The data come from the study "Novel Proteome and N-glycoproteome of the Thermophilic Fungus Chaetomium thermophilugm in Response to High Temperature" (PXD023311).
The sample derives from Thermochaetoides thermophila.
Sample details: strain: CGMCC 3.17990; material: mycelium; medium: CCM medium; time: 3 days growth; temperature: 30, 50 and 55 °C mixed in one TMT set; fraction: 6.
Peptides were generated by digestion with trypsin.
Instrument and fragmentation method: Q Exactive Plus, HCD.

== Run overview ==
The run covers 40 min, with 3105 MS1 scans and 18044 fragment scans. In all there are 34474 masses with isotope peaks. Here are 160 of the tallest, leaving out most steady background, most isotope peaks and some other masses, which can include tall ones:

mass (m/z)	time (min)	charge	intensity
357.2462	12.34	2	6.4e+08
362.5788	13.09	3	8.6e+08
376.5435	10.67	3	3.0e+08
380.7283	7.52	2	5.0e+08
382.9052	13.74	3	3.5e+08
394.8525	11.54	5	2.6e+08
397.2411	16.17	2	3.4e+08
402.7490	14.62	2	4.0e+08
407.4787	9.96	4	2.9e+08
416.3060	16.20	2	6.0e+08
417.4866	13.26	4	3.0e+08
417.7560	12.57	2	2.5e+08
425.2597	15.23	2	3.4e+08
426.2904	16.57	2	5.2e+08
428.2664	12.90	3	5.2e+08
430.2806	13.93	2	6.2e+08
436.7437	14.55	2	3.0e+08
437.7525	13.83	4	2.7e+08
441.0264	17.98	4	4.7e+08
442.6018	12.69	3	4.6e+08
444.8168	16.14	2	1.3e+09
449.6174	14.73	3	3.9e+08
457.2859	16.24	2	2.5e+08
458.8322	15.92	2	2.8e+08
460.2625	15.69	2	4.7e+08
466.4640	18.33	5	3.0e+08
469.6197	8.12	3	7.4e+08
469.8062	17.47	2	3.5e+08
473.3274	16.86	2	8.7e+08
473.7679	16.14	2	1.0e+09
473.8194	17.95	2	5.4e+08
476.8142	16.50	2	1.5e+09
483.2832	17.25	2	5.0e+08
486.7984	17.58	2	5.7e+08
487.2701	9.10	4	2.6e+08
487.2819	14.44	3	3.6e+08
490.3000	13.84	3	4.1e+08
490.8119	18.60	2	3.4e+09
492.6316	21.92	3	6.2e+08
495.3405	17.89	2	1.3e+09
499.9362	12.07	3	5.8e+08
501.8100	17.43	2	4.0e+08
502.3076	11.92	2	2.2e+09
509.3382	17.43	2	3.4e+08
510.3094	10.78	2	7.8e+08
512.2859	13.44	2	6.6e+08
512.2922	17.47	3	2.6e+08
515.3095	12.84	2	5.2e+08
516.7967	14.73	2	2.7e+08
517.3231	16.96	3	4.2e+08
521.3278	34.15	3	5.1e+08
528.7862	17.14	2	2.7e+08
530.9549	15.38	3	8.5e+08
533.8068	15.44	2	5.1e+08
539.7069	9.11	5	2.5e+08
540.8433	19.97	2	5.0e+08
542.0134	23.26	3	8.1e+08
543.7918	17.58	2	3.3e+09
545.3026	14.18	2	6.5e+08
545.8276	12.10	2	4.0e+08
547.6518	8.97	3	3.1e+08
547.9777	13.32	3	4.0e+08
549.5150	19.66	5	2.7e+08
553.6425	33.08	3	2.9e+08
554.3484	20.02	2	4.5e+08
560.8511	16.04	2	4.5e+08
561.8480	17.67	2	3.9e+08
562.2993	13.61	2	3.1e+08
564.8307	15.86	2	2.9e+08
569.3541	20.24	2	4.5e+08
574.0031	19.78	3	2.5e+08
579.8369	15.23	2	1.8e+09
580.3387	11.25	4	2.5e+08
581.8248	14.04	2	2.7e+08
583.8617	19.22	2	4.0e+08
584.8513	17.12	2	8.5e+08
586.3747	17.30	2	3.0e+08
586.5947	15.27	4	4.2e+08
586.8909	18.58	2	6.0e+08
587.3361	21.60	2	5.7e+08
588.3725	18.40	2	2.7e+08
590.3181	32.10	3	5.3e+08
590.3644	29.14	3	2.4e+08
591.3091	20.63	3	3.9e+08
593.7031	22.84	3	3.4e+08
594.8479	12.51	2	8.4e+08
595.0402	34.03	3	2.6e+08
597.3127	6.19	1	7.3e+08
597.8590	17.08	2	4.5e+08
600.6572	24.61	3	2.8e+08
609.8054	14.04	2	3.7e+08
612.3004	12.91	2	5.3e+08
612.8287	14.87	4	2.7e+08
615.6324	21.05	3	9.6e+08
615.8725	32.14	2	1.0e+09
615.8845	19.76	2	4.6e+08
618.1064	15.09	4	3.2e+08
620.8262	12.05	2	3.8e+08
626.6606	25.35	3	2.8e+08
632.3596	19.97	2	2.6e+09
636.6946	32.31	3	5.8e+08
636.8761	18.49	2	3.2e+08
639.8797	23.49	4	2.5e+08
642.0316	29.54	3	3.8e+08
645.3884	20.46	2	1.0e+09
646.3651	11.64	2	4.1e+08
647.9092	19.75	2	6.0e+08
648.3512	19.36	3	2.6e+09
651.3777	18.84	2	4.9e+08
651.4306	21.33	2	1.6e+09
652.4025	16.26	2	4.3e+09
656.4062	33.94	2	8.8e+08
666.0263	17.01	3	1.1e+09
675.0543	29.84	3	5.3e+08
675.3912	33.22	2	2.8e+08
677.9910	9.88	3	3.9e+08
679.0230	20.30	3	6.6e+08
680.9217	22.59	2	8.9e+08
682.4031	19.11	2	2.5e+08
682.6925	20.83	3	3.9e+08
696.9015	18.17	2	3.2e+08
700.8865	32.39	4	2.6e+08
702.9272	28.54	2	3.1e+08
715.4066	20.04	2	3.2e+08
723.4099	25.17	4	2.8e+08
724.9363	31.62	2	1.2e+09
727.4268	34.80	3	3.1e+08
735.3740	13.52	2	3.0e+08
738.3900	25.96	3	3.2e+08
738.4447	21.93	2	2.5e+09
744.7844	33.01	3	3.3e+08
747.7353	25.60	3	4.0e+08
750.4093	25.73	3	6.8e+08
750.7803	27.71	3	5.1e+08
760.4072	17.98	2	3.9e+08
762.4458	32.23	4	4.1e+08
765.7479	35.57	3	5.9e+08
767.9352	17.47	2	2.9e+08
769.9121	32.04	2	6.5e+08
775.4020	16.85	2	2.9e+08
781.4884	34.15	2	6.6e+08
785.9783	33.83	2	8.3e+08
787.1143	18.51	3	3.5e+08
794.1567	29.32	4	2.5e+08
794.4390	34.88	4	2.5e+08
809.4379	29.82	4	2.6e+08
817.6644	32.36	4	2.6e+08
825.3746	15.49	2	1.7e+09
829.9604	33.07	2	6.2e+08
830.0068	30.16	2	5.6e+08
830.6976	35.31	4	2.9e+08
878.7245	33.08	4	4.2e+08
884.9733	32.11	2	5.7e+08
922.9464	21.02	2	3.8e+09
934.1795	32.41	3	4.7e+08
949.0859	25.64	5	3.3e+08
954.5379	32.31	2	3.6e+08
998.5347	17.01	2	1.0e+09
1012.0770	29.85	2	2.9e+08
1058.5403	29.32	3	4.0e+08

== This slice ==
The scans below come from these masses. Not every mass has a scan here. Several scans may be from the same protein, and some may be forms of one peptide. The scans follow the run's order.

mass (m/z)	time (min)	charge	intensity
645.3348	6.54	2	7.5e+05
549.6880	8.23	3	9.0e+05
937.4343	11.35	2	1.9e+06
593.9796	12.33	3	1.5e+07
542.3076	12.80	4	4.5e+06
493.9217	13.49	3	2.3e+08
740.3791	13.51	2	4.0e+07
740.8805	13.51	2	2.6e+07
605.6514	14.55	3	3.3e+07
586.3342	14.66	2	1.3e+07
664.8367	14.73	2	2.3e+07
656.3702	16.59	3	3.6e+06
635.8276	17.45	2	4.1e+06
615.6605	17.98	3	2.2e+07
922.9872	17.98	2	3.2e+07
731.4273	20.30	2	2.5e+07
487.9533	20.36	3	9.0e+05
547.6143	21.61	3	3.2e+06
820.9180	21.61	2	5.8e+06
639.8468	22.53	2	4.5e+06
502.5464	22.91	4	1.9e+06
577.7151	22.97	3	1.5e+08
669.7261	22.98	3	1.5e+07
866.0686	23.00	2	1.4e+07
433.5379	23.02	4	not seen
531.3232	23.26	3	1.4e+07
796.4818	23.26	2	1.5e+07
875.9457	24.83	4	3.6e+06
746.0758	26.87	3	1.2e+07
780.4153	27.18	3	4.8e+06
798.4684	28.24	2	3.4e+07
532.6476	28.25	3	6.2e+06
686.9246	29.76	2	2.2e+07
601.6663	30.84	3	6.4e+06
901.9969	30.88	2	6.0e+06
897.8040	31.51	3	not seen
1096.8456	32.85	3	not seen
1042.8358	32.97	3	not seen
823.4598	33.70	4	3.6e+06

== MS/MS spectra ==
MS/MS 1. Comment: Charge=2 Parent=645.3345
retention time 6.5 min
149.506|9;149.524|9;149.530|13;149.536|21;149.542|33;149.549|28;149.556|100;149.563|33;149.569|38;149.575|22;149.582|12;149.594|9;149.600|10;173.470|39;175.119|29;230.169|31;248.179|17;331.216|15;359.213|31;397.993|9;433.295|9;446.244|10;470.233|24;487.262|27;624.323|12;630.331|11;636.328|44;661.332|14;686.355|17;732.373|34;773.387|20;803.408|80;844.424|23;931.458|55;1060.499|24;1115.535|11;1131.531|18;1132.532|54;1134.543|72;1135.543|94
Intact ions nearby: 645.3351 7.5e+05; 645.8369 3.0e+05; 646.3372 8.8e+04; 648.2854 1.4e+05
Putative IDs:
* (+229.16)-ESASGAAPGASR | 0.99
From: Zinc finger domain-containing protein (CTHT_0071740, G0SFQ6, Chaetomium thermophilum)
Ions assigned: 175.119 -> y1, 230.169 -> tag ion, 331.216 -> a1, 359.213 -> b1, 446.244 -> b2, 470.233 -> y5-NH3, 487.262 -> y5, 636.328 -> parent-H2O++, 661.332 -> b5, 686.355 -> y8, 732.373 -> b6, 773.387 -> y9, 803.408 -> b7, 844.424 -> y10, 931.458 -> y11

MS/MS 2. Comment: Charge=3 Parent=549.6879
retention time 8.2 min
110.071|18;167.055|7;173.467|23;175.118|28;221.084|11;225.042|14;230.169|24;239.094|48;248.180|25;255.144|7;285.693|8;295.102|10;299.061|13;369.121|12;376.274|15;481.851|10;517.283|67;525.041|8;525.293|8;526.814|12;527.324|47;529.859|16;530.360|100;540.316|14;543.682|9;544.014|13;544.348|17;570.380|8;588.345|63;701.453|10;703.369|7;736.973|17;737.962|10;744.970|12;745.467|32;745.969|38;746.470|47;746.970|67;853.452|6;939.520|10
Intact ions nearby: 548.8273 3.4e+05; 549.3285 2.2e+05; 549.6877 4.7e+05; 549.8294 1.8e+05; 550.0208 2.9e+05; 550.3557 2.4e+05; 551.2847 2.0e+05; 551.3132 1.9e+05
Putative IDs:
* (+229.16)-K(+229.16)K(+229.16)N(+0.98)ATAVAR | 0.98
From: 40S ribosomal protein S16-like protein (CTHT_0054540, G0SBR7, Chaetomium thermophilum)
Ions assigned: 175.118 -> y1, 230.169 -> tag ion, 530.360 -> b3++, 543.682 -> parent-H2O+++, 544.014 -> parent-NH3+++, 544.348 -> parent-NH3+++ 13C, 588.345 -> y6, 701.453 -> b7++, 703.369 -> y7, 736.973 -> b8++

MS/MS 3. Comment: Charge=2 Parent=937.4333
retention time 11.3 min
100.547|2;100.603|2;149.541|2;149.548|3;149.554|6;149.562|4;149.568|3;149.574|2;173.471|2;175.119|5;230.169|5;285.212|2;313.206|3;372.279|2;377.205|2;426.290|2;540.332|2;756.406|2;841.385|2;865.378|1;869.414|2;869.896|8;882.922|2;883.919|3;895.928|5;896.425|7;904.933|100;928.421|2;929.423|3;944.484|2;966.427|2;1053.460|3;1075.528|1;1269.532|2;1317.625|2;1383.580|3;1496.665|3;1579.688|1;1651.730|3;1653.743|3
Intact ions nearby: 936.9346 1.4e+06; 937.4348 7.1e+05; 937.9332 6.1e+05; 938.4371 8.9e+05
Putative IDs:
* (+229.16)-M(+15.99)LNSESTMQNSTER as its M+1 isotope | 0.90
From: General negative regulator of transcription subunit 1 (CTHT_0042750, G0SAL9, Chaetomium thermophilum)
Ions assigned: 175.119 -> y1, 230.169 -> tag ion, 377.205 -> b1, 426.290 -> b2-CH4SO, 540.332 -> b3-CH4SO, 756.406 -> b5-CH4SO, 865.378 -> y7, 904.933 -> parent-CH4SO++, 928.421 -> parent-NH3++, 944.484 -> b7-CH4SO, 966.427 -> y8, 1053.460 -> y9, 1075.528 -> b8-CH4SO, 1269.532 -> y11, 1317.625 -> b10-CH4SO, 1383.580 -> y12, 1496.665 -> y13

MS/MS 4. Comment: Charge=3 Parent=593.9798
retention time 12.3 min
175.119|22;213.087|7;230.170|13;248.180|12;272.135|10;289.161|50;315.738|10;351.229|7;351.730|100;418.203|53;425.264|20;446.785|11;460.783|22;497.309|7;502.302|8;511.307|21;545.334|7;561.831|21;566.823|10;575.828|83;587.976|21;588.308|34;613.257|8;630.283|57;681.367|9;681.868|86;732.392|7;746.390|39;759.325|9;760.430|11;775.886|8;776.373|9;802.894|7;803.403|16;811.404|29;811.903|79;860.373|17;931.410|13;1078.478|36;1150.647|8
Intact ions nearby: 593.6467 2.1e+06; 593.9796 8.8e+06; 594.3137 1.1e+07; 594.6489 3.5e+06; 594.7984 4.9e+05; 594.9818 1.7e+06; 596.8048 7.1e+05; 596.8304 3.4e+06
Putative IDs:
* (+229.16)-K(+229.16)DFATEPDENR | 0.99
From: General negative regulator of transcription subunit 1 (CTHT_0042750, G0SAL9, Chaetomium thermophilum)
Ions assigned: 175.119 -> y1, 213.087 -> internal-PD, 230.170 -> tag ion, 272.135 -> y2-NH3, 289.161 -> y2, 351.730 -> b2++, 418.203 -> y3, 425.264 -> b3++, 460.783 -> b4++, 502.302 -> b5-H2O++, 511.307 -> b5++, 566.823 -> b6-H2O++, 575.828 -> b6++, 587.976 -> parent-H2O+++, 588.308 -> parent-NH3+++, 613.257 -> y5-NH3, 630.283 -> y5, 681.868 -> b8++, 746.390 -> b9++, 759.325 -> y6, 803.403 -> b10++, 860.373 -> y7, 931.410 -> y8, 1078.478 -> y9, 1150.647 -> b6

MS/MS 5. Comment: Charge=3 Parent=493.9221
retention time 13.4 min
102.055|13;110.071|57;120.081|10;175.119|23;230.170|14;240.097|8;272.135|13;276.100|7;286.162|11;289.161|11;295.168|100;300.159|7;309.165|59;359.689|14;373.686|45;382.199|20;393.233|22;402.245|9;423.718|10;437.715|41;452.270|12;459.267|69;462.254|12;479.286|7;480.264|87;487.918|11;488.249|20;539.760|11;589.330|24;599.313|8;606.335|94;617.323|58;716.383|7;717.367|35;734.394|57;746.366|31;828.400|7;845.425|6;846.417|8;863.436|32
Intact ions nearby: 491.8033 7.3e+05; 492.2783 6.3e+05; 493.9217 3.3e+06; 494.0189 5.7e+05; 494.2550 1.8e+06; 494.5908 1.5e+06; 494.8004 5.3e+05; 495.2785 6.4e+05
Putative IDs:
* (+229.16)-YSHEQFGLNR | 0.99
From: Transketolase (CTHT_0066780, G0SGL7, Chaetomium thermophilum)
Ions assigned: 102.055 -> imm. E, 110.071 -> imm. H, 120.081 -> imm. F, 175.119 -> y1, 230.170 -> tag ion, 272.135 -> y2-NH3, 289.161 -> y2, 300.159 -> b3-H2O++, 309.165 -> b3++, 373.686 -> b4++, 393.233 -> b1, 402.245 -> y3, 437.715 -> b5++, 452.270 -> a2, 459.267 -> y4, 462.254 -> b2-H2O, 480.264 -> b2, 487.918 -> parent-H2O+++, 488.249 -> parent-NH3+++, 539.760 -> b7++, 589.330 -> a3, 599.313 -> b3-H2O, 606.335 -> y5, 617.323 -> b3, 717.367 -> y6-NH3, 734.394 -> y6, 746.366 -> b4, 845.425 -> y7-H2O, 846.417 -> y7-NH3, 863.436 -> y7

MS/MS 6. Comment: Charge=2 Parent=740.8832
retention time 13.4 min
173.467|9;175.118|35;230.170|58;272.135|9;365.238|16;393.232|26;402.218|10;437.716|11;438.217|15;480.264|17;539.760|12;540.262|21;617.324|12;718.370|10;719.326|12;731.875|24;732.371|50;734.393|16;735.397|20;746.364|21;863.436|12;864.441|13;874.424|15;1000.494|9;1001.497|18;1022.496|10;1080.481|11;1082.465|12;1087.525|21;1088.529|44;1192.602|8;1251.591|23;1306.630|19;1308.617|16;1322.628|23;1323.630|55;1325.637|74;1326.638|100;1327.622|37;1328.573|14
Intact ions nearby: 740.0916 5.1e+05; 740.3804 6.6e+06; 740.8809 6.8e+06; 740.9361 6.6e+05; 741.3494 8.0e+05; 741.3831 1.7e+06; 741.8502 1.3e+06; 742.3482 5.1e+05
Putative IDs:
* (+229.16)-YSHEQFGLNR as its M+1 isotope | 0.99
From: Transketolase (CTHT_0066780, G0SGL7, Chaetomium thermophilum)
Ions assigned: 175.118 -> y1, 230.170 -> tag ion, 272.135 -> y2-NH3, 365.238 -> a1, 393.232 -> b1, 437.716 -> b5++, 438.217 -> b5++ 13C, 480.264 -> b2, 539.760 -> b7++, 540.262 -> b7++ 13C, 617.324 -> b3, 718.370 -> a4, 734.393 -> y6, 735.397 -> y6 13C, 746.364 -> b4, 863.436 -> y7, 864.441 -> y7 13C, 874.424 -> b5, 1000.494 -> y8, 1001.497 -> y8 13C, 1087.525 -> y9, 1088.529 -> y9 13C

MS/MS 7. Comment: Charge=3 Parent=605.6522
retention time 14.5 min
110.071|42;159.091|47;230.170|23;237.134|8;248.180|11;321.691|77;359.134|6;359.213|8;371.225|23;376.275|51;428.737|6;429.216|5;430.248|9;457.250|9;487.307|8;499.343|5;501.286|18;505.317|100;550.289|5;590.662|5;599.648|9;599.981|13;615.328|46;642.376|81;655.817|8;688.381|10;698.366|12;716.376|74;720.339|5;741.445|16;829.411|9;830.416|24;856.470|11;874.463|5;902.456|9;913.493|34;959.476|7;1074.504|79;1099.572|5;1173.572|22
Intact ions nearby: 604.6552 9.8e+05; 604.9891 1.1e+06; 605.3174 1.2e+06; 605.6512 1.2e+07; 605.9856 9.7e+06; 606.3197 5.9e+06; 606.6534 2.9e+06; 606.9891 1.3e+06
Putative IDs:
* (+229.16)-EAANTWGDVHEK(+229.16) | 0.99
From: MGS207 protein (CTHT_0003080, G0RZI5, Chaetomium thermophilum)
Ions assigned: 110.071 -> imm. H, 159.091 -> imm. W, 230.170 -> tag ion, 237.134 -> internal-VH, 321.691 -> y3++, 359.134 -> internal-WGD, 359.213 -> b1, 371.225 -> y4++, 376.275 -> y1, 428.737 -> y5++, 430.248 -> b2, 457.250 -> y6++, 487.307 -> y2-H2O, 501.286 -> b3, 505.317 -> y2, 550.289 -> y7++, 599.648 -> parent-H2O+++, 599.981 -> parent-NH3+++, 615.328 -> b4, 642.376 -> y3, 655.817 -> b10++, 688.381 -> a5, 698.366 -> b5-H2O, 716.376 -> b5, 720.339 -> b11++, 741.445 -> y4, 856.470 -> y5, 874.463 -> a6, 902.456 -> b6, 913.493 -> y6, 959.476 -> b7, 1074.504 -> b8, 1099.572 -> y7, 1173.572 -> b9

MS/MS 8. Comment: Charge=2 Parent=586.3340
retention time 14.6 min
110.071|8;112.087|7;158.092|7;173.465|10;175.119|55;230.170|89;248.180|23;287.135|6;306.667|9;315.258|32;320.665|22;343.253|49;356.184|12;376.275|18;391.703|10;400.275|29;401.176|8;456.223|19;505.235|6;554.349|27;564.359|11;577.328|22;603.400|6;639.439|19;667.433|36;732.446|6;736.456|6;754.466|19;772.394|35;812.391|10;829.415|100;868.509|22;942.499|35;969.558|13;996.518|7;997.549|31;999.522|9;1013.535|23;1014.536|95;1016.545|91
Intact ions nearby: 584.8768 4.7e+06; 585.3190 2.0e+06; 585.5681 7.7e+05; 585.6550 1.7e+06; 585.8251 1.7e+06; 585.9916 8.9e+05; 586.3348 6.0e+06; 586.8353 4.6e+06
Putative IDs:
* (+229.16)-LGPGLSNER | 0.99
From: Uncharacterized protein (CTHT_0000170, G0RXS0, Chaetomium thermophilum)
Ions assigned: 112.087 -> imm. R-NH3, 158.092 -> y1-NH3, 175.119 -> y1, 230.170 -> tag ion, 287.135 -> y2-NH3, 315.258 -> a1, 343.253 -> b1, 400.275 -> b2, 401.176 -> y3-NH3, 505.235 -> y4, 554.349 -> b4, 577.328 -> parent-H2O++, 639.439 -> a5, 667.433 -> b5, 736.456 -> b6-H2O, 754.466 -> b6, 772.394 -> y7, 812.391 -> y8-NH3, 829.415 -> y8, 868.509 -> b7, 969.558 -> a8, 997.549 -> b8

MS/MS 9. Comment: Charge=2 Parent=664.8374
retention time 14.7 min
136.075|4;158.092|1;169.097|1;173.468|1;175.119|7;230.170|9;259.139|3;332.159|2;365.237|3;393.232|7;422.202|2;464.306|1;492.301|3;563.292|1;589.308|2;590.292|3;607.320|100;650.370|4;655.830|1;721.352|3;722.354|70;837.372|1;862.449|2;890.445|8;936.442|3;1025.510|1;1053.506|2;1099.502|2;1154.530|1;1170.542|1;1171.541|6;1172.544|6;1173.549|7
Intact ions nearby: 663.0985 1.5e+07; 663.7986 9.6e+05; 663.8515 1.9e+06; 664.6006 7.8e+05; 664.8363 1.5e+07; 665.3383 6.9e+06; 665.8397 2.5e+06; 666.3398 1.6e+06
Putative IDs:
* (+229.16)-YVDDPAYTR | 0.99
From: MGS207 protein (CTHT_0003080, G0RZI5, Chaetomium thermophilum)
Ions assigned: 136.075 -> imm. Y, 158.092 -> y1-NH3, 169.097 -> internal-PA, 175.119 -> y1, 230.170 -> tag ion, 259.139 -> y2-NH3, 332.159 -> internal-PAY, 365.237 -> a1, 393.232 -> b1, 422.202 -> y3-NH3, 464.306 -> a2, 492.301 -> b2, 590.292 -> y5-NH3, 655.830 -> parent-H2O++, 722.354 -> b4, 837.372 -> y7, 862.449 -> a6, 890.445 -> b6, 936.442 -> y8, 1025.510 -> a7, 1053.506 -> b7

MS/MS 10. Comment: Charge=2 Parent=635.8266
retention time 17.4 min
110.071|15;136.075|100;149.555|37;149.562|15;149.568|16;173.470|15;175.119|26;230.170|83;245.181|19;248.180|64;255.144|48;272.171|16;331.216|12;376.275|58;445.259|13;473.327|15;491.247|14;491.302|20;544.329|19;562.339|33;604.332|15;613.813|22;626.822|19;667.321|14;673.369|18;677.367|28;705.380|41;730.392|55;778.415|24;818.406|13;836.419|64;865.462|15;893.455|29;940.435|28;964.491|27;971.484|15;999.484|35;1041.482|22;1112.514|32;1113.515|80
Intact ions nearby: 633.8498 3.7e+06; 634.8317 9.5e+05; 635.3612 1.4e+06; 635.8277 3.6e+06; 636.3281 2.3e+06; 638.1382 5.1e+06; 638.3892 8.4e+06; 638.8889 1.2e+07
Putative IDs:
* (+229.16)-TC(+57.02)ITMYPR | 0.99
From: General negative regulator of transcription subunit 1 (CTHT_0042750, G0SAL9, Chaetomium thermophilum)
Ions assigned: 136.075 -> imm. Y, 175.119 -> y1, 230.170 -> tag ion, 255.144 -> y2-NH3, 272.171 -> y2, 331.216 -> b1, 491.247 -> b2, 604.332 -> b3, 626.822 -> parent-H2O++, 667.321 -> y5, 705.380 -> b4, 818.406 -> b5-H2O, 836.419 -> b5, 940.435 -> y7, 971.484 -> a6, 999.484 -> b6

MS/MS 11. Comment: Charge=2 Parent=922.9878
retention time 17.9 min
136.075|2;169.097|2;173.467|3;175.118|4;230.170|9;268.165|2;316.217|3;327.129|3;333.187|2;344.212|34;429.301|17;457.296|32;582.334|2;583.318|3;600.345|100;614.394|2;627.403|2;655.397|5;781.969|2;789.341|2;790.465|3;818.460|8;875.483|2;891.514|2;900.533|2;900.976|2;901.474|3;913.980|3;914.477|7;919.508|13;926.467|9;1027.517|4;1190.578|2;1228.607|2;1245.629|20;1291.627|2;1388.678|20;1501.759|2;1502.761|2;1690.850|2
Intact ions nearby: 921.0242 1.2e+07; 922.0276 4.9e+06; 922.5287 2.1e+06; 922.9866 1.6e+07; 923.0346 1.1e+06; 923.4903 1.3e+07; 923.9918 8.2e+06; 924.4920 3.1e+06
Putative IDs:
* (+229.16)-NLPTYTPNDPAVASR | 0.99
From: Transketolase (CTHT_0066780, G0SGL7, Chaetomium thermophilum)
Ions assigned: 136.075 -> imm. Y, 169.097 -> internal-PA, 175.118 -> y1, 230.170 -> tag ion, 268.165 -> internal-PAV, 316.217 -> a1, 327.129 -> internal-PND, 333.187 -> y3, 344.212 -> b1, 429.301 -> a2, 457.296 -> b2, 582.334 -> y6-H2O, 583.318 -> y6-NH3, 600.345 -> y6, 627.403 -> a4, 655.397 -> b4, 790.465 -> a5, 818.460 -> b5, 891.514 -> a6, 913.980 -> parent-H2O++, 914.477 -> parent-NH3++, 919.508 -> b6, 926.467 -> y9, 1027.517 -> y10, 1190.578 -> y11, 1228.607 -> b9-NH3, 1245.629 -> b9, 1291.627 -> y12, 1388.678 -> y13, 1501.759 -> y14, 1502.761 -> y14 13C

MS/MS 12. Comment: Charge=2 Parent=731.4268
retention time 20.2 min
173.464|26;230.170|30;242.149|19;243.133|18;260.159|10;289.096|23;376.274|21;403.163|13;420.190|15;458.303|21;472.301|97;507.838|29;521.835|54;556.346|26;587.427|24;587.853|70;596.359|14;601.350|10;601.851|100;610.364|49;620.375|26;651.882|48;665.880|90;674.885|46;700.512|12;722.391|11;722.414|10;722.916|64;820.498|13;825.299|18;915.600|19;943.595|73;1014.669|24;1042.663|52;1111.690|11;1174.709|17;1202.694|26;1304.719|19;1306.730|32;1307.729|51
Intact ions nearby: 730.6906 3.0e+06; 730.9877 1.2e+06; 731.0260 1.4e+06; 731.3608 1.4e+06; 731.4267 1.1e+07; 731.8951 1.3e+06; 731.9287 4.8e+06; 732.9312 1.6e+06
Putative IDs:
* (+229.16)-K(+229.16)LGGEVC(+57.02)QL | 0.99
From: Phenol 2-monooxygenase-like protein (CTHT_0016100, G0S261, Chaetomium thermophilum)
Ions assigned: 230.170 -> tag ion, 242.149 -> y2-H2O, 243.133 -> y2-NH3, 260.159 -> y2, 289.096 -> internal-C(+57.02)Q, 403.163 -> y3-NH3, 420.190 -> y3, 472.301 -> b5++, 521.835 -> b6++, 587.427 -> b1, 601.851 -> b7++, 665.880 -> b8++, 700.512 -> b2, 722.916 -> parent-NH3++, 915.600 -> a5, 943.595 -> b5, 1014.669 -> a6, 1042.663 -> b6, 1202.694 -> b7

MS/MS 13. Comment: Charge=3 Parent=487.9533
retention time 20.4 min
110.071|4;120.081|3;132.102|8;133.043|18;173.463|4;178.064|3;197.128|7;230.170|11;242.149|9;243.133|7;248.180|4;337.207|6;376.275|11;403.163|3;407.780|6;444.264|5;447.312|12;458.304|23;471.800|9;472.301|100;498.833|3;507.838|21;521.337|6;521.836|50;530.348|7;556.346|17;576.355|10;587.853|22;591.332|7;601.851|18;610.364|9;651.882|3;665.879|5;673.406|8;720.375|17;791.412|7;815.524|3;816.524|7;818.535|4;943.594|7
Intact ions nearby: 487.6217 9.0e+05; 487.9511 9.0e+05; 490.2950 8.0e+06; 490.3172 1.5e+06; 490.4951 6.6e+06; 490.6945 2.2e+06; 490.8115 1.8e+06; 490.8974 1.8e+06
Same neutral mass as scan 12, in a different charge state and at about the same time. The peaks in common include that scan's b5, b5++, b6++, b7++ and b8++.
Putative IDs:
* (+229.16)-K(+229.16)LGGEVC(+57.02)QL | 0.99
From: Phenol 2-monooxygenase-like protein (CTHT_0016100, G0S261, Chaetomium thermophilum)
Ions assigned: 132.102 -> y1, 133.043 -> imm. C(cam), 230.170 -> tag ion, 242.149 -> y2-H2O, 243.133 -> y2-NH3, 403.163 -> y3-NH3, 407.780 -> b4++, 472.301 -> b5++, 521.836 -> b6++, 601.851 -> b7++, 665.879 -> b8++, 943.594 -> b5

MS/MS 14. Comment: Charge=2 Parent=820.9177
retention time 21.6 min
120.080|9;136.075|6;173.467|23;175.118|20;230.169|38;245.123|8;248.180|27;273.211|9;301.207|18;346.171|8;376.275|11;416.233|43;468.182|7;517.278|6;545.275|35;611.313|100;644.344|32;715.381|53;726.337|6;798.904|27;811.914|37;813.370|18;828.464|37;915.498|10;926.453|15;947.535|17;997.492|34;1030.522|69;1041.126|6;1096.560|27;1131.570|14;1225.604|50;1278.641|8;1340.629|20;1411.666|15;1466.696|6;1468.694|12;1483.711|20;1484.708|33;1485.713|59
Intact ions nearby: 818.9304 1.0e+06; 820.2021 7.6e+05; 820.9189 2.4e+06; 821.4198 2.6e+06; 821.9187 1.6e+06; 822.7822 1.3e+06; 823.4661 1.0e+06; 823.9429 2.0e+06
Putative IDs:
* (+229.16)-ADEVAISDTFTSR | 0.99
From: Putative cell wall protein (CTHT_0063570, G0SEF6, Chaetomium thermophilum)
Ions assigned: 120.080 -> imm. F, 175.118 -> y1, 230.169 -> tag ion, 245.123 -> y2-NH3, 273.211 -> a1, 301.207 -> b1, 346.171 -> y3-NH3, 416.233 -> b2, 517.278 -> a3, 545.275 -> b3, 611.313 -> y5, 644.344 -> b4, 715.381 -> b5, 726.337 -> y6, 811.914 -> parent-H2O++, 813.370 -> y7, 828.464 -> b6, 915.498 -> b7, 926.453 -> y8, 997.492 -> y9, 1030.522 -> b8, 1096.560 -> y10, 1131.570 -> b9, 1225.604 -> y11, 1278.641 -> b10, 1340.629 -> y12

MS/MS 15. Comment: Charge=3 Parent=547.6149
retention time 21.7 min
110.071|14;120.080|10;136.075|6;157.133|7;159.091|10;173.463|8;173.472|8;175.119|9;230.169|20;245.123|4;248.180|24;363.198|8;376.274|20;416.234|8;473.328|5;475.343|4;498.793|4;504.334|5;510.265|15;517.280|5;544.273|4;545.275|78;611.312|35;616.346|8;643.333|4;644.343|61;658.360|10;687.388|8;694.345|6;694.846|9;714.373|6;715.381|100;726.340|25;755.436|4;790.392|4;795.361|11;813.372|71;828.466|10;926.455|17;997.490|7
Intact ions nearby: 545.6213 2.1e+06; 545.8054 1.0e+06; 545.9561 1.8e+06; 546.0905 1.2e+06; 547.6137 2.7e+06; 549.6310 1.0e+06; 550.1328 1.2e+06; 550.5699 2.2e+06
Same neutral mass as scan 14, in a different charge state and at about the same time. Recurring here: that scan's b5, b6, y1, y5, y6, y7, y8 and y9.
Putative IDs:
* (+229.16)-ADEVAISDTFTSR | 0.99
From: Putative cell wall protein (CTHT_0063570, G0SEF6, Chaetomium thermophilum)
Ions assigned: 120.080 -> imm. F, 175.119 -> y1, 230.169 -> tag ion, 245.123 -> y2-NH3, 363.198 -> y3, 416.234 -> b2, 510.265 -> y4, 517.280 -> a3, 545.275 -> b3, 611.312 -> y5, 616.346 -> a4, 644.343 -> b4, 687.388 -> a5, 715.381 -> b5, 726.340 -> y6, 795.361 -> y7-H2O, 813.372 -> y7, 828.466 -> b6, 926.455 -> y8, 997.490 -> y9

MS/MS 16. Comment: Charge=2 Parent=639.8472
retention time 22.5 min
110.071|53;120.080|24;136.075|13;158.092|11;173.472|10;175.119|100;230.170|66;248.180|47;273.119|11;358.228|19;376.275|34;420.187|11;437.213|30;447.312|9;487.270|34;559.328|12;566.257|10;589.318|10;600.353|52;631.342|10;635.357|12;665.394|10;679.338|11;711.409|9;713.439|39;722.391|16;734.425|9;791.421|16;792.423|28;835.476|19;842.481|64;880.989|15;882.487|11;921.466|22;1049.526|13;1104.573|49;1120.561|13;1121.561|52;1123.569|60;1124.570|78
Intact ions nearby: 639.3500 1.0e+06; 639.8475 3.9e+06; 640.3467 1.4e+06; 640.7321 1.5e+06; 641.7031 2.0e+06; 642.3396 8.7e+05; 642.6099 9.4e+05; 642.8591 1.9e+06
Putative IDs:
* (+229.16)-QELIQ(+0.98)FDR | 0.99
From: 40S ribosomal protein S16-like protein (CTHT_0054540, G0SBR7, Chaetomium thermophilum)
Ions assigned: 120.080 -> imm. F, 158.092 -> y1-NH3, 175.119 -> y1, 230.170 -> tag ion, 273.119 -> y2-NH3, 358.228 -> b1, 420.187 -> y3-NH3, 437.213 -> y3, 487.270 -> b2, 566.257 -> y4, 600.353 -> b3, 679.338 -> y5, 713.439 -> b4, 792.423 -> y6, 842.481 -> b5, 921.466 -> y7, 1104.573 -> b7

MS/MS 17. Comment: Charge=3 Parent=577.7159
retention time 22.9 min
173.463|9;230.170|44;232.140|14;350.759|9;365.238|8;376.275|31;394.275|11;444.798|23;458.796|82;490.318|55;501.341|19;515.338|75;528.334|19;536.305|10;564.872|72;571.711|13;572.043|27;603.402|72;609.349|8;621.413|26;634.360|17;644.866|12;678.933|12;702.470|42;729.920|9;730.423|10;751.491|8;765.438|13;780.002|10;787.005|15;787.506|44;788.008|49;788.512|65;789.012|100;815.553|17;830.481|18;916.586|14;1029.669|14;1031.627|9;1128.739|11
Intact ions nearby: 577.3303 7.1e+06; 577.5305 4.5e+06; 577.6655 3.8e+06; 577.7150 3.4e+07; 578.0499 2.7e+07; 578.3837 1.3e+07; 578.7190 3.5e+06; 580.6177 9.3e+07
Putative IDs:
* (+229.16)-K(+229.16)LSEIVLNK(+229.16) | 0.99
From: Transketolase (CTHT_0066780, G0SGL7, Chaetomium thermophilum)
Ions assigned: 230.170 -> tag ion, 350.759 -> b2++, 376.275 -> y1, 394.275 -> b3++, 458.796 -> b4++, 490.318 -> y2, 515.338 -> b5++, 564.872 -> b6++, 571.711 -> parent-H2O+++, 572.043 -> parent-NH3+++, 603.402 -> y3, 621.413 -> b7++, 702.470 -> y4, 815.553 -> y5, 916.586 -> b4, 1029.669 -> b5, 1031.627 -> y7, 1128.739 -> b6

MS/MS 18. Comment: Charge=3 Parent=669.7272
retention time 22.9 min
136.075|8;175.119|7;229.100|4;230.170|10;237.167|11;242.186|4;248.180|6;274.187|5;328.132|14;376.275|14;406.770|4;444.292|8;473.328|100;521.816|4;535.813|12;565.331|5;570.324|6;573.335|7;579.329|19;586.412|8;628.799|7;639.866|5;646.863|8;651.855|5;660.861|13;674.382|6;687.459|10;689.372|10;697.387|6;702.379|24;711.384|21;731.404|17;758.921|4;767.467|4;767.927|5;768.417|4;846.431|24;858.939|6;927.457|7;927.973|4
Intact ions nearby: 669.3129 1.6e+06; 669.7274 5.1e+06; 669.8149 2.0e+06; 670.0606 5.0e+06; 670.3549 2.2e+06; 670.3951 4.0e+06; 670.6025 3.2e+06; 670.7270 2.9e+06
Putative IDs:
* (+229.16)-RPFPITESYTIPK(+229.16) | 0.99
From: sterol 22-desaturase (CTHT_0029760, G0S8G1, Chaetomium thermophilum)
Ions assigned: 136.075 -> imm. Y, 230.170 -> tag ion, 237.167 -> y2++, 376.275 -> y1, 473.328 -> y2, 535.813 -> b7++, 570.324 -> b8-H2O++, 579.329 -> b8++, 586.412 -> y3, 651.855 -> b9-H2O++, 660.861 -> b9++, 687.459 -> y4, 702.379 -> b10-H2O++, 711.384 -> b10++, 758.921 -> b11-H2O++, 767.927 -> b11++

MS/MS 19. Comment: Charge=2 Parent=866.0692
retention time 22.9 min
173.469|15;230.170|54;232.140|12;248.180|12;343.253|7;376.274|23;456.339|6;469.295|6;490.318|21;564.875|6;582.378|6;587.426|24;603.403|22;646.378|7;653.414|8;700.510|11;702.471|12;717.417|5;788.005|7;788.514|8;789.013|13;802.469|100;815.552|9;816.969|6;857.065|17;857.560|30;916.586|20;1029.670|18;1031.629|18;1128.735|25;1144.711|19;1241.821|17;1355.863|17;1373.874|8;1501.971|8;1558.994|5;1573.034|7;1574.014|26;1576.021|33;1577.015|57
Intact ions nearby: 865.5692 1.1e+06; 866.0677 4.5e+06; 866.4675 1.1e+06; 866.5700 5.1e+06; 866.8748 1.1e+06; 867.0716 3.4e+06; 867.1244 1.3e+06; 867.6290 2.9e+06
The same neutral mass as scan 17, at another charge and at about the same time. Shared peaks include that scan's b6, b6++, y1, y2, y3, y4, y5 and y7.
Putative IDs:
* (+229.16)-K(+229.16)LSEIVLNK(+229.16) | 0.99
From: Transketolase (CTHT_0066780, G0SGL7, Chaetomium thermophilum)
Ions assigned: 230.170 -> tag ion, 376.274 -> y1, 490.318 -> y2, 564.875 -> b6++, 587.426 -> b1, 603.403 -> y3, 700.510 -> b2, 702.471 -> y4, 815.552 -> y5, 857.065 -> parent-H2O++, 857.560 -> parent-NH3++, 916.586 -> b4, 1029.670 -> b5, 1031.629 -> y7, 1128.735 -> b6, 1144.711 -> y8, 1241.821 -> b7, 1355.863 -> b8

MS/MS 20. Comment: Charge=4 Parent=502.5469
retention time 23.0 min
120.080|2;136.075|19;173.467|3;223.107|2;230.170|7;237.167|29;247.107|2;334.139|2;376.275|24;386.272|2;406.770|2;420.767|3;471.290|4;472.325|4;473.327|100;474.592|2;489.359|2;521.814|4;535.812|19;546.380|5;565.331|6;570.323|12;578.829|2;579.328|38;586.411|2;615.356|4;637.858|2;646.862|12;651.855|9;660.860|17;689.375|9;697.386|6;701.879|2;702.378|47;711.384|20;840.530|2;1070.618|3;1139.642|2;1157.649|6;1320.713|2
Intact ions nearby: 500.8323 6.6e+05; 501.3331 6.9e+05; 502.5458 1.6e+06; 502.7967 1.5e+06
The same neutral mass as scan 18, at another charge and at about the same time. Shared peaks include scan 18's b7++, b8++, b9++, b10++, y1, y2, y2++ and y3.
Putative IDs:
* (+229.16)-RPFPITESYTIPK(+229.16) | 0.99
From: sterol 22-desaturase (CTHT_0029760, G0S8G1, Chaetomium thermophilum)
Ions assigned: 120.080 -> imm. F, 136.075 -> imm. Y, 230.170 -> tag ion, 237.167 -> y2++, 376.275 -> y1, 386.272 -> b1, 420.767 -> b5++, 471.290 -> b6++, 473.327 -> y2, 535.812 -> b7++, 570.323 -> b8-H2O++, 579.328 -> b8++, 586.411 -> y3, 651.855 -> b9-H2O++, 660.860 -> b9++, 702.378 -> b10-H2O++, 711.384 -> b10++, 840.530 -> b5, 1070.618 -> b7, 1139.642 -> b8-H2O, 1157.649 -> b8, 1320.713 -> b9

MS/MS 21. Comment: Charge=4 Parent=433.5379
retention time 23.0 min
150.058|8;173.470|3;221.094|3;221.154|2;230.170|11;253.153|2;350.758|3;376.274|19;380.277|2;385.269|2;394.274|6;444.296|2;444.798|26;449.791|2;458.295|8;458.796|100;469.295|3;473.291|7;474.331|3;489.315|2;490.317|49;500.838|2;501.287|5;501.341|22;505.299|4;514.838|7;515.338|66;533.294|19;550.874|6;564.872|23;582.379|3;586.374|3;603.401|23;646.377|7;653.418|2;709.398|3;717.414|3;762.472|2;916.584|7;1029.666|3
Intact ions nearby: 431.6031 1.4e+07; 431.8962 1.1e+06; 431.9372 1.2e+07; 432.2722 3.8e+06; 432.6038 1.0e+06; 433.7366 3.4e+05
Same neutral mass as scan 19, at another charge and at about the same time. Recurring here: scan 19's b4, b5, b6++, y1, y2 and y3.
Putative IDs:
* (+229.16)-K(+229.16)LSEIVLNK(+229.16) | 0.99
From: Transketolase (CTHT_0066780, G0SGL7, Chaetomium thermophilum)
Ions assigned: 230.170 -> tag ion, 350.758 -> b2++, 376.274 -> y1, 385.269 -> b3-H2O++, 394.274 -> b3++, 449.791 -> b4-H2O++, 458.796 -> b4++, 473.291 -> y2-NH3, 490.317 -> y2, 515.338 -> b5++, 564.872 -> b6++, 586.374 -> y3-NH3, 603.401 -> y3, 916.584 -> b4, 1029.666 -> b5

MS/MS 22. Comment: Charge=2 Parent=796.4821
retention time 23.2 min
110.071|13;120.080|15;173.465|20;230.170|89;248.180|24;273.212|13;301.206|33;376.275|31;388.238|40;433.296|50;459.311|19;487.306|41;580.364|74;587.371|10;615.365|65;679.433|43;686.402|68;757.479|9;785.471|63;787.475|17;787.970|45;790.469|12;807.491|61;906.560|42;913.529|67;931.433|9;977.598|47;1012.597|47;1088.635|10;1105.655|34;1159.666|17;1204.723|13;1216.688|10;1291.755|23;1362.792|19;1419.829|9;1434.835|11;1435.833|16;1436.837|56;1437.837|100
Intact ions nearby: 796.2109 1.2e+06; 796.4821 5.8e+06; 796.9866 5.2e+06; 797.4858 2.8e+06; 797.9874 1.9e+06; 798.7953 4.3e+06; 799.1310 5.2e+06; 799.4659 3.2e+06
Putative IDs:
* (+229.16)-ASVQAVQVFGK(+229.16) | 0.99
From: 40S ribosomal protein S16-like protein (CTHT_0054540, G0SBR7, Chaetomium thermophilum)
Ions assigned: 120.080 -> imm. F, 230.170 -> tag ion, 273.212 -> a1, 301.206 -> b1, 376.275 -> y1, 388.238 -> b2, 433.296 -> y2, 459.311 -> a3, 487.306 -> b3, 580.364 -> y3, 587.371 -> a4, 615.365 -> b4, 679.433 -> y4, 686.402 -> b5, 757.479 -> a6, 785.471 -> b6, 787.475 -> parent-H2O++, 787.970 -> parent-NH3++, 790.469 -> y5-NH3, 807.491 -> y5, 906.560 -> y6, 913.529 -> b7, 977.598 -> y7, 1012.597 -> b8, 1088.635 -> y8-NH3, 1105.655 -> y8, 1159.666 -> b9, 1204.723 -> y9, 1216.688 -> b10, 1291.755 -> y10

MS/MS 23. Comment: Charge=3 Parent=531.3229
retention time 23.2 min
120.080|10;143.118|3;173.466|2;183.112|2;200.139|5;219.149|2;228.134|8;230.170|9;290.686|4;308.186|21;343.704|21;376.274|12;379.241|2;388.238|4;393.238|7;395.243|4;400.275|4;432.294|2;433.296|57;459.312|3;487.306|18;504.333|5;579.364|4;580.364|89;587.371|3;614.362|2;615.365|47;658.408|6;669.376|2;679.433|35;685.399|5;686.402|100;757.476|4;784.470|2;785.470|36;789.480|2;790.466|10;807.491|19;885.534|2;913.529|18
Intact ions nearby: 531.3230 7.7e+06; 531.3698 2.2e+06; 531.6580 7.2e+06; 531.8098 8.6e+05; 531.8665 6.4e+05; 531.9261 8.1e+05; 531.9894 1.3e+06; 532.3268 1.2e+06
Same neutral mass as scan 22, at another charge and at about the same time. Shared peaks include scan 22's b5, b6, b7, y1, y2, y3, y4 and y5.
Putative IDs:
* (+229.16)-ASVQAVQVFGK(+229.16) | 0.99
From: 40S ribosomal protein S16-like protein (CTHT_0054540, G0SBR7, Chaetomium thermophilum)
Ions assigned: 120.080 -> imm. F, 200.139 -> internal-VQ-CO, 228.134 -> internal-VQ, 230.170 -> tag ion, 290.686 -> y3++, 376.274 -> y1, 388.238 -> b2, 433.296 -> y2, 459.312 -> a3, 487.306 -> b3, 580.364 -> y3, 587.371 -> a4, 615.365 -> b4, 658.408 -> a5, 669.376 -> b5-NH3, 679.433 -> y4, 686.402 -> b5, 757.476 -> a6, 785.470 -> b6, 790.466 -> y5-NH3, 807.491 -> y5, 885.534 -> a7, 913.529 -> b7

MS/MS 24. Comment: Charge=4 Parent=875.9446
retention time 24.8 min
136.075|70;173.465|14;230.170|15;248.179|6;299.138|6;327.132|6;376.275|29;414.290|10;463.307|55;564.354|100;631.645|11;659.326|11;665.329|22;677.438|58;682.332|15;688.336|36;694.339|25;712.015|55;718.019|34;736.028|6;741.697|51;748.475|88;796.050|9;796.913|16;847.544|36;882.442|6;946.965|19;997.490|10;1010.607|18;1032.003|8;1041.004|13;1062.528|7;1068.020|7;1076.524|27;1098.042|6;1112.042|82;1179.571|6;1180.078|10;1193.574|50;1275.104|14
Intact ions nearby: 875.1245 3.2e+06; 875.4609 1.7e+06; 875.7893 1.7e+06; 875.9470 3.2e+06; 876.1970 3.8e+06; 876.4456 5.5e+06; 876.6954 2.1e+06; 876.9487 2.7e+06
Putative IDs:
* (+229.16)-ALPNC(+57.02)M(+57.02)VWRPADGNETSAAYYVALTSK(+229.16) | 0.20
* (+229.16)-ALPNC(+57.02)MVWRPAD(+57.02)GNETSAAYYVALTSK(+229.16) | 0.10
* (+229.16)-ALPNC(+57.02)MVWRPADGNE(+57.02)TSAAYYVALTSK(+229.16) | 0.10
The site of the modification is ambiguous.
From: Transketolase (CTHT_0066780, G0SGL7, Chaetomium thermophilum), if the peptide is right
Ions assigned for the leading candidate: 136.075 -> imm. Y, 230.170 -> tag ion, 299.138 -> internal-YY-CO, 327.132 -> internal-YY, 376.275 -> y1, 414.290 -> b2, 463.307 -> y2, 564.354 -> y3, 677.438 -> y4, 748.475 -> y5, 847.544 -> y6, 997.490 -> y24+++, 1010.607 -> y7, 1041.004 -> b16-H2O++

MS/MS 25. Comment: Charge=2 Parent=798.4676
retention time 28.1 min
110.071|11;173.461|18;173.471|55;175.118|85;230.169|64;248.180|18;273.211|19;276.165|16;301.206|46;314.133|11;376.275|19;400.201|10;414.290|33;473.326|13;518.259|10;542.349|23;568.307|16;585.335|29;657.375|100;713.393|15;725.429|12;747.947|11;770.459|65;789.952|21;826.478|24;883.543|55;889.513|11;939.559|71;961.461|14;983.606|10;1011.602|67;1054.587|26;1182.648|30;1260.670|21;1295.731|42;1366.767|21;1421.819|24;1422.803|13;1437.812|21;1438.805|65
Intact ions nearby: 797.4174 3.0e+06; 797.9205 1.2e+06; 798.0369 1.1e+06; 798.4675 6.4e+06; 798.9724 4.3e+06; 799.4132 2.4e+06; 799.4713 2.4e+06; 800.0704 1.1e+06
Putative IDs:
* (+229.16)-ALQDIIQPVVDR | 0.99
From: General negative regulator of transcription subunit 1 (CTHT_0042750, G0SAL9, Chaetomium thermophilum)
Ions assigned: 175.118 -> y1, 230.169 -> tag ion, 273.211 -> a1, 301.206 -> b1, 414.290 -> b2, 542.349 -> b3, 568.307 -> y5-NH3, 585.335 -> y5, 657.375 -> b4, 713.393 -> y6, 770.459 -> b5, 789.952 -> parent-NH3++, 826.478 -> y7, 883.543 -> b6, 939.559 -> y8, 983.606 -> a7, 1011.602 -> b7, 1054.587 -> y9, 1182.648 -> y10, 1295.731 -> y11, 1421.819 -> b11

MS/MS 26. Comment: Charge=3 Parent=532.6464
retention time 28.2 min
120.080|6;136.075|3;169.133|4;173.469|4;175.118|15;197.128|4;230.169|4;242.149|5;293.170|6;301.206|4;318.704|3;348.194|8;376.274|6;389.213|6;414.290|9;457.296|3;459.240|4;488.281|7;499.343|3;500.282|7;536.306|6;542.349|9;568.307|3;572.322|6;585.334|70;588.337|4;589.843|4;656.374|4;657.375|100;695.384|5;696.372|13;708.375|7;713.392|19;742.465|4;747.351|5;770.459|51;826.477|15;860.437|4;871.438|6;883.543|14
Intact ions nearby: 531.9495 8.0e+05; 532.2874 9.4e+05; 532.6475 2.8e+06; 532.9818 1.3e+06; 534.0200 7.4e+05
Same neutral mass as scan 25, at another charge and at about the same time. The peaks in common include that scan's b3, b4, b5, b6, y1, y5, y6 and y7.
Putative IDs:
* (+229.16)-ALQDIIQPVVDR | 0.99
From: General negative regulator of transcription subunit 1 (CTHT_0042750, G0SAL9, Chaetomium thermophilum)
Ions assigned: 169.133 -> internal-PV-CO, 175.118 -> y1, 197.128 -> internal-PV, 230.169 -> tag ion, 242.149 -> internal-LQ, 293.170 -> y5++, 301.206 -> b1, 348.194 -> y6-H2O++, 389.213 -> y3, 414.290 -> b2, 488.281 -> y4, 542.349 -> b3, 568.307 -> y5-NH3, 585.334 -> y5, 657.375 -> b4, 695.384 -> y6-H2O, 696.372 -> y6-NH3, 713.392 -> y6, 742.465 -> a5, 770.459 -> b5, 826.477 -> y7, 883.543 -> b6

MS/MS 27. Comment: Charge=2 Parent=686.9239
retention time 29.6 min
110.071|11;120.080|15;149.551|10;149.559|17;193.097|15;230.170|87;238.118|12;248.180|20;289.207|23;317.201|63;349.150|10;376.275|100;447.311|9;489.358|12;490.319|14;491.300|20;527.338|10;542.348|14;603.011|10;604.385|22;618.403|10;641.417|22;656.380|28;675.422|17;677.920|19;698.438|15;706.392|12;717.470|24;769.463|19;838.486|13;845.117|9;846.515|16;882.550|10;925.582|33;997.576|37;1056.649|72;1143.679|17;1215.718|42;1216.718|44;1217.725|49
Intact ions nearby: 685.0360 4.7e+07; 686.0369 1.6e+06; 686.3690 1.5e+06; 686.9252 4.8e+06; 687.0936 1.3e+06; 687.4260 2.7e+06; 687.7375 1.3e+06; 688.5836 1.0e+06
Putative IDs:
* (+229.16)-SPLELLDK(+229.16) | 0.99
From: MGS207 protein (CTHT_0003080, G0RZI5, Chaetomium thermophilum)
Ions assigned: 230.170 -> tag ion, 289.207 -> a1, 317.201 -> b1, 376.275 -> y1, 491.300 -> y2, 527.338 -> b3, 604.385 -> y3, 656.380 -> b4, 677.920 -> parent-H2O++, 717.470 -> y4, 769.463 -> b5, 846.515 -> y5, 882.550 -> b6, 997.576 -> b7, 1056.649 -> y7

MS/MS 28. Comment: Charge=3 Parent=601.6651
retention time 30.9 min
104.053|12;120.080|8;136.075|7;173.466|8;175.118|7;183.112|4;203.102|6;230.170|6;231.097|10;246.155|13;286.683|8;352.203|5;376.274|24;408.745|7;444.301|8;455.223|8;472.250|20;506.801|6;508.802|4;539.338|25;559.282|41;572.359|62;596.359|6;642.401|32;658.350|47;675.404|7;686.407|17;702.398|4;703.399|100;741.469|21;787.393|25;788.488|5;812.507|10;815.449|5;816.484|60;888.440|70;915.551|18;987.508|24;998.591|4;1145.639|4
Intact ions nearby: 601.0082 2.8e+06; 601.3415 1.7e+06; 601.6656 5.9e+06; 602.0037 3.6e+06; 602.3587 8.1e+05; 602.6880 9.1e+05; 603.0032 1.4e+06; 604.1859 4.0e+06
Putative IDs:
* (+229.16)-TLQMLVTEVSPEAR | 0.99
From: General negative regulator of transcription subunit 1 (CTHT_0042750, G0SAL9, Chaetomium thermophilum)
Ions assigned: 104.053 -> imm. M, 175.118 -> y1, 203.102 -> internal-TE-CO, 230.170 -> tag ion, 231.097 -> internal-TE, 246.155 -> y2, 444.301 -> b2, 455.223 -> y4-NH3, 472.250 -> y4, 559.282 -> y5, 572.359 -> b3, 658.350 -> y6, 675.404 -> a4, 703.399 -> b4, 787.393 -> y7, 788.488 -> a5, 816.484 -> b5, 888.440 -> y8, 915.551 -> b6, 987.508 -> y9, 998.591 -> b7-H2O, 1145.639 -> b8
Probably co-isolated: (+229.16)-IALDVASSEFYK(+229.16), 3+, precursor 601.01. Ions: 376.274 -> y1, 539.338 -> y2, 642.401 -> b4, 686.407 -> y3, 741.469 -> b5, 812.507 -> b6, 815.449 -> y4

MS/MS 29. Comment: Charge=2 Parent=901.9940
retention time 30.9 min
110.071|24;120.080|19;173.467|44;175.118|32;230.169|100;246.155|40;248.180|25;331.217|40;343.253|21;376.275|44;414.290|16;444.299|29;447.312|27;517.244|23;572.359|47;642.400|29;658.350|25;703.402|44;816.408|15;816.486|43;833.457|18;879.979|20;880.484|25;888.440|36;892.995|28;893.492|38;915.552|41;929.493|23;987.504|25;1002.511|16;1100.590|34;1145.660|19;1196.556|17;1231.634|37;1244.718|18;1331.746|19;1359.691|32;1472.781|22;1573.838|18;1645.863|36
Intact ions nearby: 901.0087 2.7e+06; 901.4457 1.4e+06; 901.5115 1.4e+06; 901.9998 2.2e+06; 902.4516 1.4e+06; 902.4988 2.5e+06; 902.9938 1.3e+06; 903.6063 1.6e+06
Same neutral mass as scan 28, at another charge and at about the same time. Shared peaks include scan 28's b4, b5, b6, y1, y2, y6, y8 and y9.
Putative IDs:
* (+229.16)-TLQMLVTEVSPEAR | 0.99
From: General negative regulator of transcription subunit 1 (CTHT_0042750, G0SAL9, Chaetomium thermophilum)
Ions assigned: 175.118 -> y1, 230.169 -> tag ion, 246.155 -> y2, 331.217 -> b1, 444.299 -> b2, 572.359 -> b3, 658.350 -> y6, 703.402 -> b4, 816.486 -> b5, 888.440 -> y8, 892.995 -> parent-H2O++, 893.492 -> parent-NH3++, 915.552 -> b6, 987.504 -> y9, 1100.590 -> y10, 1231.634 -> y11, 1244.718 -> b9, 1331.746 -> b10, 1359.691 -> y12, 1472.781 -> y13
Probably co-isolated: (+229.16)-DGDWILFTHEGGVDVGDVDAK(+229.16), 3+, precursor 901.79. Ions: 376.275 -> y1, 447.312 -> y2, 517.244 -> b3, 816.408 -> b5, 833.457 -> y6, 929.493 -> b6

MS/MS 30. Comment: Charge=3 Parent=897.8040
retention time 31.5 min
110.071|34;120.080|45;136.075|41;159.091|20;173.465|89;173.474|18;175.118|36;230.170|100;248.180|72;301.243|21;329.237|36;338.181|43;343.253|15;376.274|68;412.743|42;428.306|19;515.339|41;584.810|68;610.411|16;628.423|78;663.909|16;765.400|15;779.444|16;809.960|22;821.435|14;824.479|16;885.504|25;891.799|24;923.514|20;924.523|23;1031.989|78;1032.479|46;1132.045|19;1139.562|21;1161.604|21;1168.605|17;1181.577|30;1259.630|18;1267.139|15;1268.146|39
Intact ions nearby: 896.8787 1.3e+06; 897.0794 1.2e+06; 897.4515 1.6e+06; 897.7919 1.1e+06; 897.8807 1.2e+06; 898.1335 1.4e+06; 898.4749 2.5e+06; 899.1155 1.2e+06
Putative IDs:
* (+229.16)-VVSLPC(+57.02)FEVFDTQDK(+229.16)EYR as its M+1 isotope | 0.99
From: Transketolase (CTHT_0066780, G0SGL7, Chaetomium thermophilum)
Ions assigned: 120.080 -> imm. F, 136.075 -> imm. Y, 175.118 -> y1, 230.170 -> tag ion, 301.243 -> a1, 329.237 -> b1, 338.181 -> y2, 412.743 -> y4++, 428.306 -> b2, 515.339 -> b3, 584.810 -> y7++, 610.411 -> b4-H2O, 628.423 -> b4, 765.400 -> y10++, 824.479 -> y4, 885.504 -> b6, 891.799 -> parent-NH3+++, 1031.989 -> y14++, 1132.045 -> y16++, 1161.604 -> b8, 1168.605 -> y7, 1181.577 -> y17++

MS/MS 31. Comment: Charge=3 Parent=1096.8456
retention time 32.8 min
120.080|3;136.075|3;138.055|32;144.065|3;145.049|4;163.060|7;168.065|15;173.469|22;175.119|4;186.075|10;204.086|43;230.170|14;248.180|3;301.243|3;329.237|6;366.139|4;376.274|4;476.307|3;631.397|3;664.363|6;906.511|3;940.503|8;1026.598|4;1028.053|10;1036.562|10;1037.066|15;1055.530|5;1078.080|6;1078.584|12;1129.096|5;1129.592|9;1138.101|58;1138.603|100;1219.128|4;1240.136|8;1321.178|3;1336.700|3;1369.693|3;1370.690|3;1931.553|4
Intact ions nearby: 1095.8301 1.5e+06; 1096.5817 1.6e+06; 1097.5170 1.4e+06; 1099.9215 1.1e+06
Putative IDs:
* (+229.16)-VFNISNLDYITSSTLR with an N-glycan of about 1216 Da, composition not settled | 0.90
From: Putative cell wall protein (CTHT_0063570, G0SEF6, Chaetomium thermophilum)
Ions assigned: 120.080 -> imm. F, 136.075 -> imm. Y, 138.055 -> HexNAc fragment oxonium, 144.065 -> HexNAc fragment oxonium, 168.065 -> HexNAc-2H2O oxonium, 175.119 -> y1, 186.075 -> HexNAc-H2O oxonium, 204.086 -> HexNAc oxonium, 230.170 -> tag ion, 301.243 -> a1, 329.237 -> b1, 366.139 -> HexHexNAc oxonium, 476.307 -> b2, 664.363 -> y6, 940.503 -> y8, 1036.562 -> Y0++, 1037.066 -> Y0++ 13C, 1055.530 -> y9, 1138.101 -> Y1++, 1138.603 -> Y1++ 13C, 1369.693 -> y12, 1370.690 -> y12 13C

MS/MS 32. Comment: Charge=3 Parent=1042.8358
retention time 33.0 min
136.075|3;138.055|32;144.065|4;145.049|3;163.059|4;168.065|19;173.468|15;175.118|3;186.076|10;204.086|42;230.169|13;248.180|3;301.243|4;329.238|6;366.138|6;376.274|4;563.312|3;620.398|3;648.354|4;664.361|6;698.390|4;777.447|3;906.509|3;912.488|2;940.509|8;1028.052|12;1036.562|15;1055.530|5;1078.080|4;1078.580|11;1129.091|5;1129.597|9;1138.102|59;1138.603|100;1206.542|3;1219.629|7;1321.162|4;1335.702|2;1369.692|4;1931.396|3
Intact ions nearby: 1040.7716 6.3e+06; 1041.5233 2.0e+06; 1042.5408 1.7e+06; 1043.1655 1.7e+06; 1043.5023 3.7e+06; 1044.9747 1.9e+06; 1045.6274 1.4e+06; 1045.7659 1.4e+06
Putative IDs:
* (+229.16)-VFN(+1054.37)ISNLDYITSSTLR | 0.90
From: Putative cell wall protein (CTHT_0063570, G0SEF6, Chaetomium thermophilum)
Ions assigned: 136.075 -> imm. Y, 138.055 -> HexNAc fragment oxonium, 144.065 -> HexNAc fragment oxonium, 168.065 -> HexNAc-2H2O oxonium, 175.118 -> y1, 186.076 -> HexNAc-H2O oxonium, 204.086 -> HexNAc oxonium, 230.169 -> tag ion, 301.243 -> a1, 329.238 -> b1, 366.138 -> HexHexNAc oxonium, 563.312 -> y5, 664.361 -> y6, 777.447 -> y7, 940.509 -> y8, 1036.562 -> Y0++, 1055.530 -> y9, 1138.102 -> Y1++, 1138.603 -> Y1++ 13C, 1369.692 -> y12

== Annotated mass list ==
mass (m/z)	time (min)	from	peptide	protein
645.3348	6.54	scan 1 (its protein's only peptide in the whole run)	(+229.16)-ESASGAAPGASR	Zinc finger domain-containing protein (G0SFQ6) (rests on one peptide)
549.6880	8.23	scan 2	(+229.16)-K(+229.16)K(+229.16)N(+0.98)ATAVAR	40S ribosomal protein S16-like protein (G0SBR7)
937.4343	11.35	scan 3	(+229.16)-M(+15.99)LNSESTMQNSTER as its M+1 isotope	General negative regulator of transcription subunit 1 (G0SAL9)
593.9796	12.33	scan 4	(+229.16)-K(+229.16)DFATEPDENR	General negative regulator of transcription subunit 1 (G0SAL9)
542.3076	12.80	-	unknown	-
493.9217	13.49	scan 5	(+229.16)-YSHEQFGLNR	Transketolase (G0SGL7)
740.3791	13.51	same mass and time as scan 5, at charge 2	(+229.16)-YSHEQFGLNR	Transketolase (G0SGL7)
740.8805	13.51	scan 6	(+229.16)-YSHEQFGLNR as its M+1 isotope	Transketolase (G0SGL7)
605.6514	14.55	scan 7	(+229.16)-EAANTWGDVHEK(+229.16)	MGS207 protein (G0RZI5)
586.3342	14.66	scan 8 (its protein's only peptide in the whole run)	(+229.16)-LGPGLSNER	Uncharacterized protein (G0RXS0) (rests on one peptide)
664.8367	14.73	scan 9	(+229.16)-YVDDPAYTR	MGS207 protein (G0RZI5)
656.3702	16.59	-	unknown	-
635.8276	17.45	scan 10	(+229.16)-TC(+57.02)ITMYPR	General negative regulator of transcription subunit 1 (G0SAL9)
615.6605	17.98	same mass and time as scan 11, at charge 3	(+229.16)-NLPTYTPNDPAVASR	Transketolase (G0SGL7)
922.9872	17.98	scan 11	(+229.16)-NLPTYTPNDPAVASR	Transketolase (G0SGL7)
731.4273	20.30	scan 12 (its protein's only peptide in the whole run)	(+229.16)-K(+229.16)LGGEVC(+57.02)QL	Phenol 2-monooxygenase-like protein (G0S261) (rests on one peptide)
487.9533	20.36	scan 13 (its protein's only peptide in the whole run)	(+229.16)-K(+229.16)LGGEVC(+57.02)QL	Phenol 2-monooxygenase-like protein (G0S261) (rests on one peptide)
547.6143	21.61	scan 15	(+229.16)-ADEVAISDTFTSR	Putative cell wall protein (G0SEF6)
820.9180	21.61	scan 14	(+229.16)-ADEVAISDTFTSR	Putative cell wall protein (G0SEF6)
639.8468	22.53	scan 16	(+229.16)-QELIQ(+0.98)FDR	40S ribosomal protein S16-like protein (G0SBR7)
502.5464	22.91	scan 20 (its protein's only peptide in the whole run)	(+229.16)-RPFPITESYTIPK(+229.16)	sterol 22-desaturase (G0S8G1) (rests on one peptide)
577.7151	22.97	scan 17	(+229.16)-K(+229.16)LSEIVLNK(+229.16)	Transketolase (G0SGL7)
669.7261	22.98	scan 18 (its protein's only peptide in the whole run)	(+229.16)-RPFPITESYTIPK(+229.16)	sterol 22-desaturase (G0S8G1) (rests on one peptide)
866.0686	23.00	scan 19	(+229.16)-K(+229.16)LSEIVLNK(+229.16)	Transketolase (G0SGL7)
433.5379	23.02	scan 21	(+229.16)-K(+229.16)LSEIVLNK(+229.16)	Transketolase (G0SGL7)
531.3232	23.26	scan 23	(+229.16)-ASVQAVQVFGK(+229.16)	40S ribosomal protein S16-like protein (G0SBR7)
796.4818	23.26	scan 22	(+229.16)-ASVQAVQVFGK(+229.16)	40S ribosomal protein S16-like protein (G0SBR7)
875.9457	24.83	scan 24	(+229.16)-ALPNC(+57.02)M(+57.02)VWRPADGNETSAAYYVALTSK(+229.16) (only a guess)	Transketolase (G0SGL7), if the peptide is right
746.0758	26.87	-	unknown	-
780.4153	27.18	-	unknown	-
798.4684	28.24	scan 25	(+229.16)-ALQDIIQPVVDR	General negative regulator of transcription subunit 1 (G0SAL9)
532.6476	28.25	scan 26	(+229.16)-ALQDIIQPVVDR	General negative regulator of transcription subunit 1 (G0SAL9)
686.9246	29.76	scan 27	(+229.16)-SPLELLDK(+229.16)	MGS207 protein (G0RZI5)
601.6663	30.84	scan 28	(+229.16)-TLQMLVTEVSPEAR	General negative regulator of transcription subunit 1 (G0SAL9)
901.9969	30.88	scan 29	(+229.16)-TLQMLVTEVSPEAR	General negative regulator of transcription subunit 1 (G0SAL9)
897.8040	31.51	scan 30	(+229.16)-VVSLPC(+57.02)FEVFDTQDK(+229.16)EYR as its M+1 isotope	Transketolase (G0SGL7)
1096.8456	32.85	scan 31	(+229.16)-VFNISNLDYITSSTLR with an N-glycan of about 1216 Da, composition not settled	Putative cell wall protein (G0SEF6)
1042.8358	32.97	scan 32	(+229.16)-VFN(+1054.37)ISNLDYITSSTLR	Putative cell wall protein (G0SEF6)
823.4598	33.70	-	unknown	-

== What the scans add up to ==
- Scans 2, 16, 22 and 23: 3 peptides of 40S ribosomal protein S16-like protein (CTHT_0054540, G0SBR7, Chaetomium thermophilum). These scans cover residues 2-21 and 107-114 of its 143 residues.
- Scans 3, 4, 10, 25, 26, 28 and 29: 5 peptides of General negative regulator of transcription subunit 1 (CTHT_0042750, G0SAL9, Chaetomium thermophilum). These scans cover residues 681-688, 1009-1022, 1210-1221, 1236-1246 and 2078-2091 of its 2193 residues.
- Scans 5, 6, 11, 17, 19, 21 and 30: 4 peptides of Transketolase (CTHT_0066780, G0SGL7, Chaetomium thermophilum). These scans cover residues 345-368, 585-602 and 626-635 of its 686 residues. Scan 24 may belong here too.
- Scans 7, 9 and 27: 3 peptides of MGS207 protein (CTHT_0003080, G0RZI5, Chaetomium thermophilum). These scans cover residues 201-209, 217-224 and 343-354 of its 371 residues.
- Scans 14, 15, 31 and 32: 2 peptides of Putative cell wall protein (CTHT_0063570, G0SEF6, Chaetomium thermophilum). These scans cover residues 70-85 and 132-144 of its 400 residues.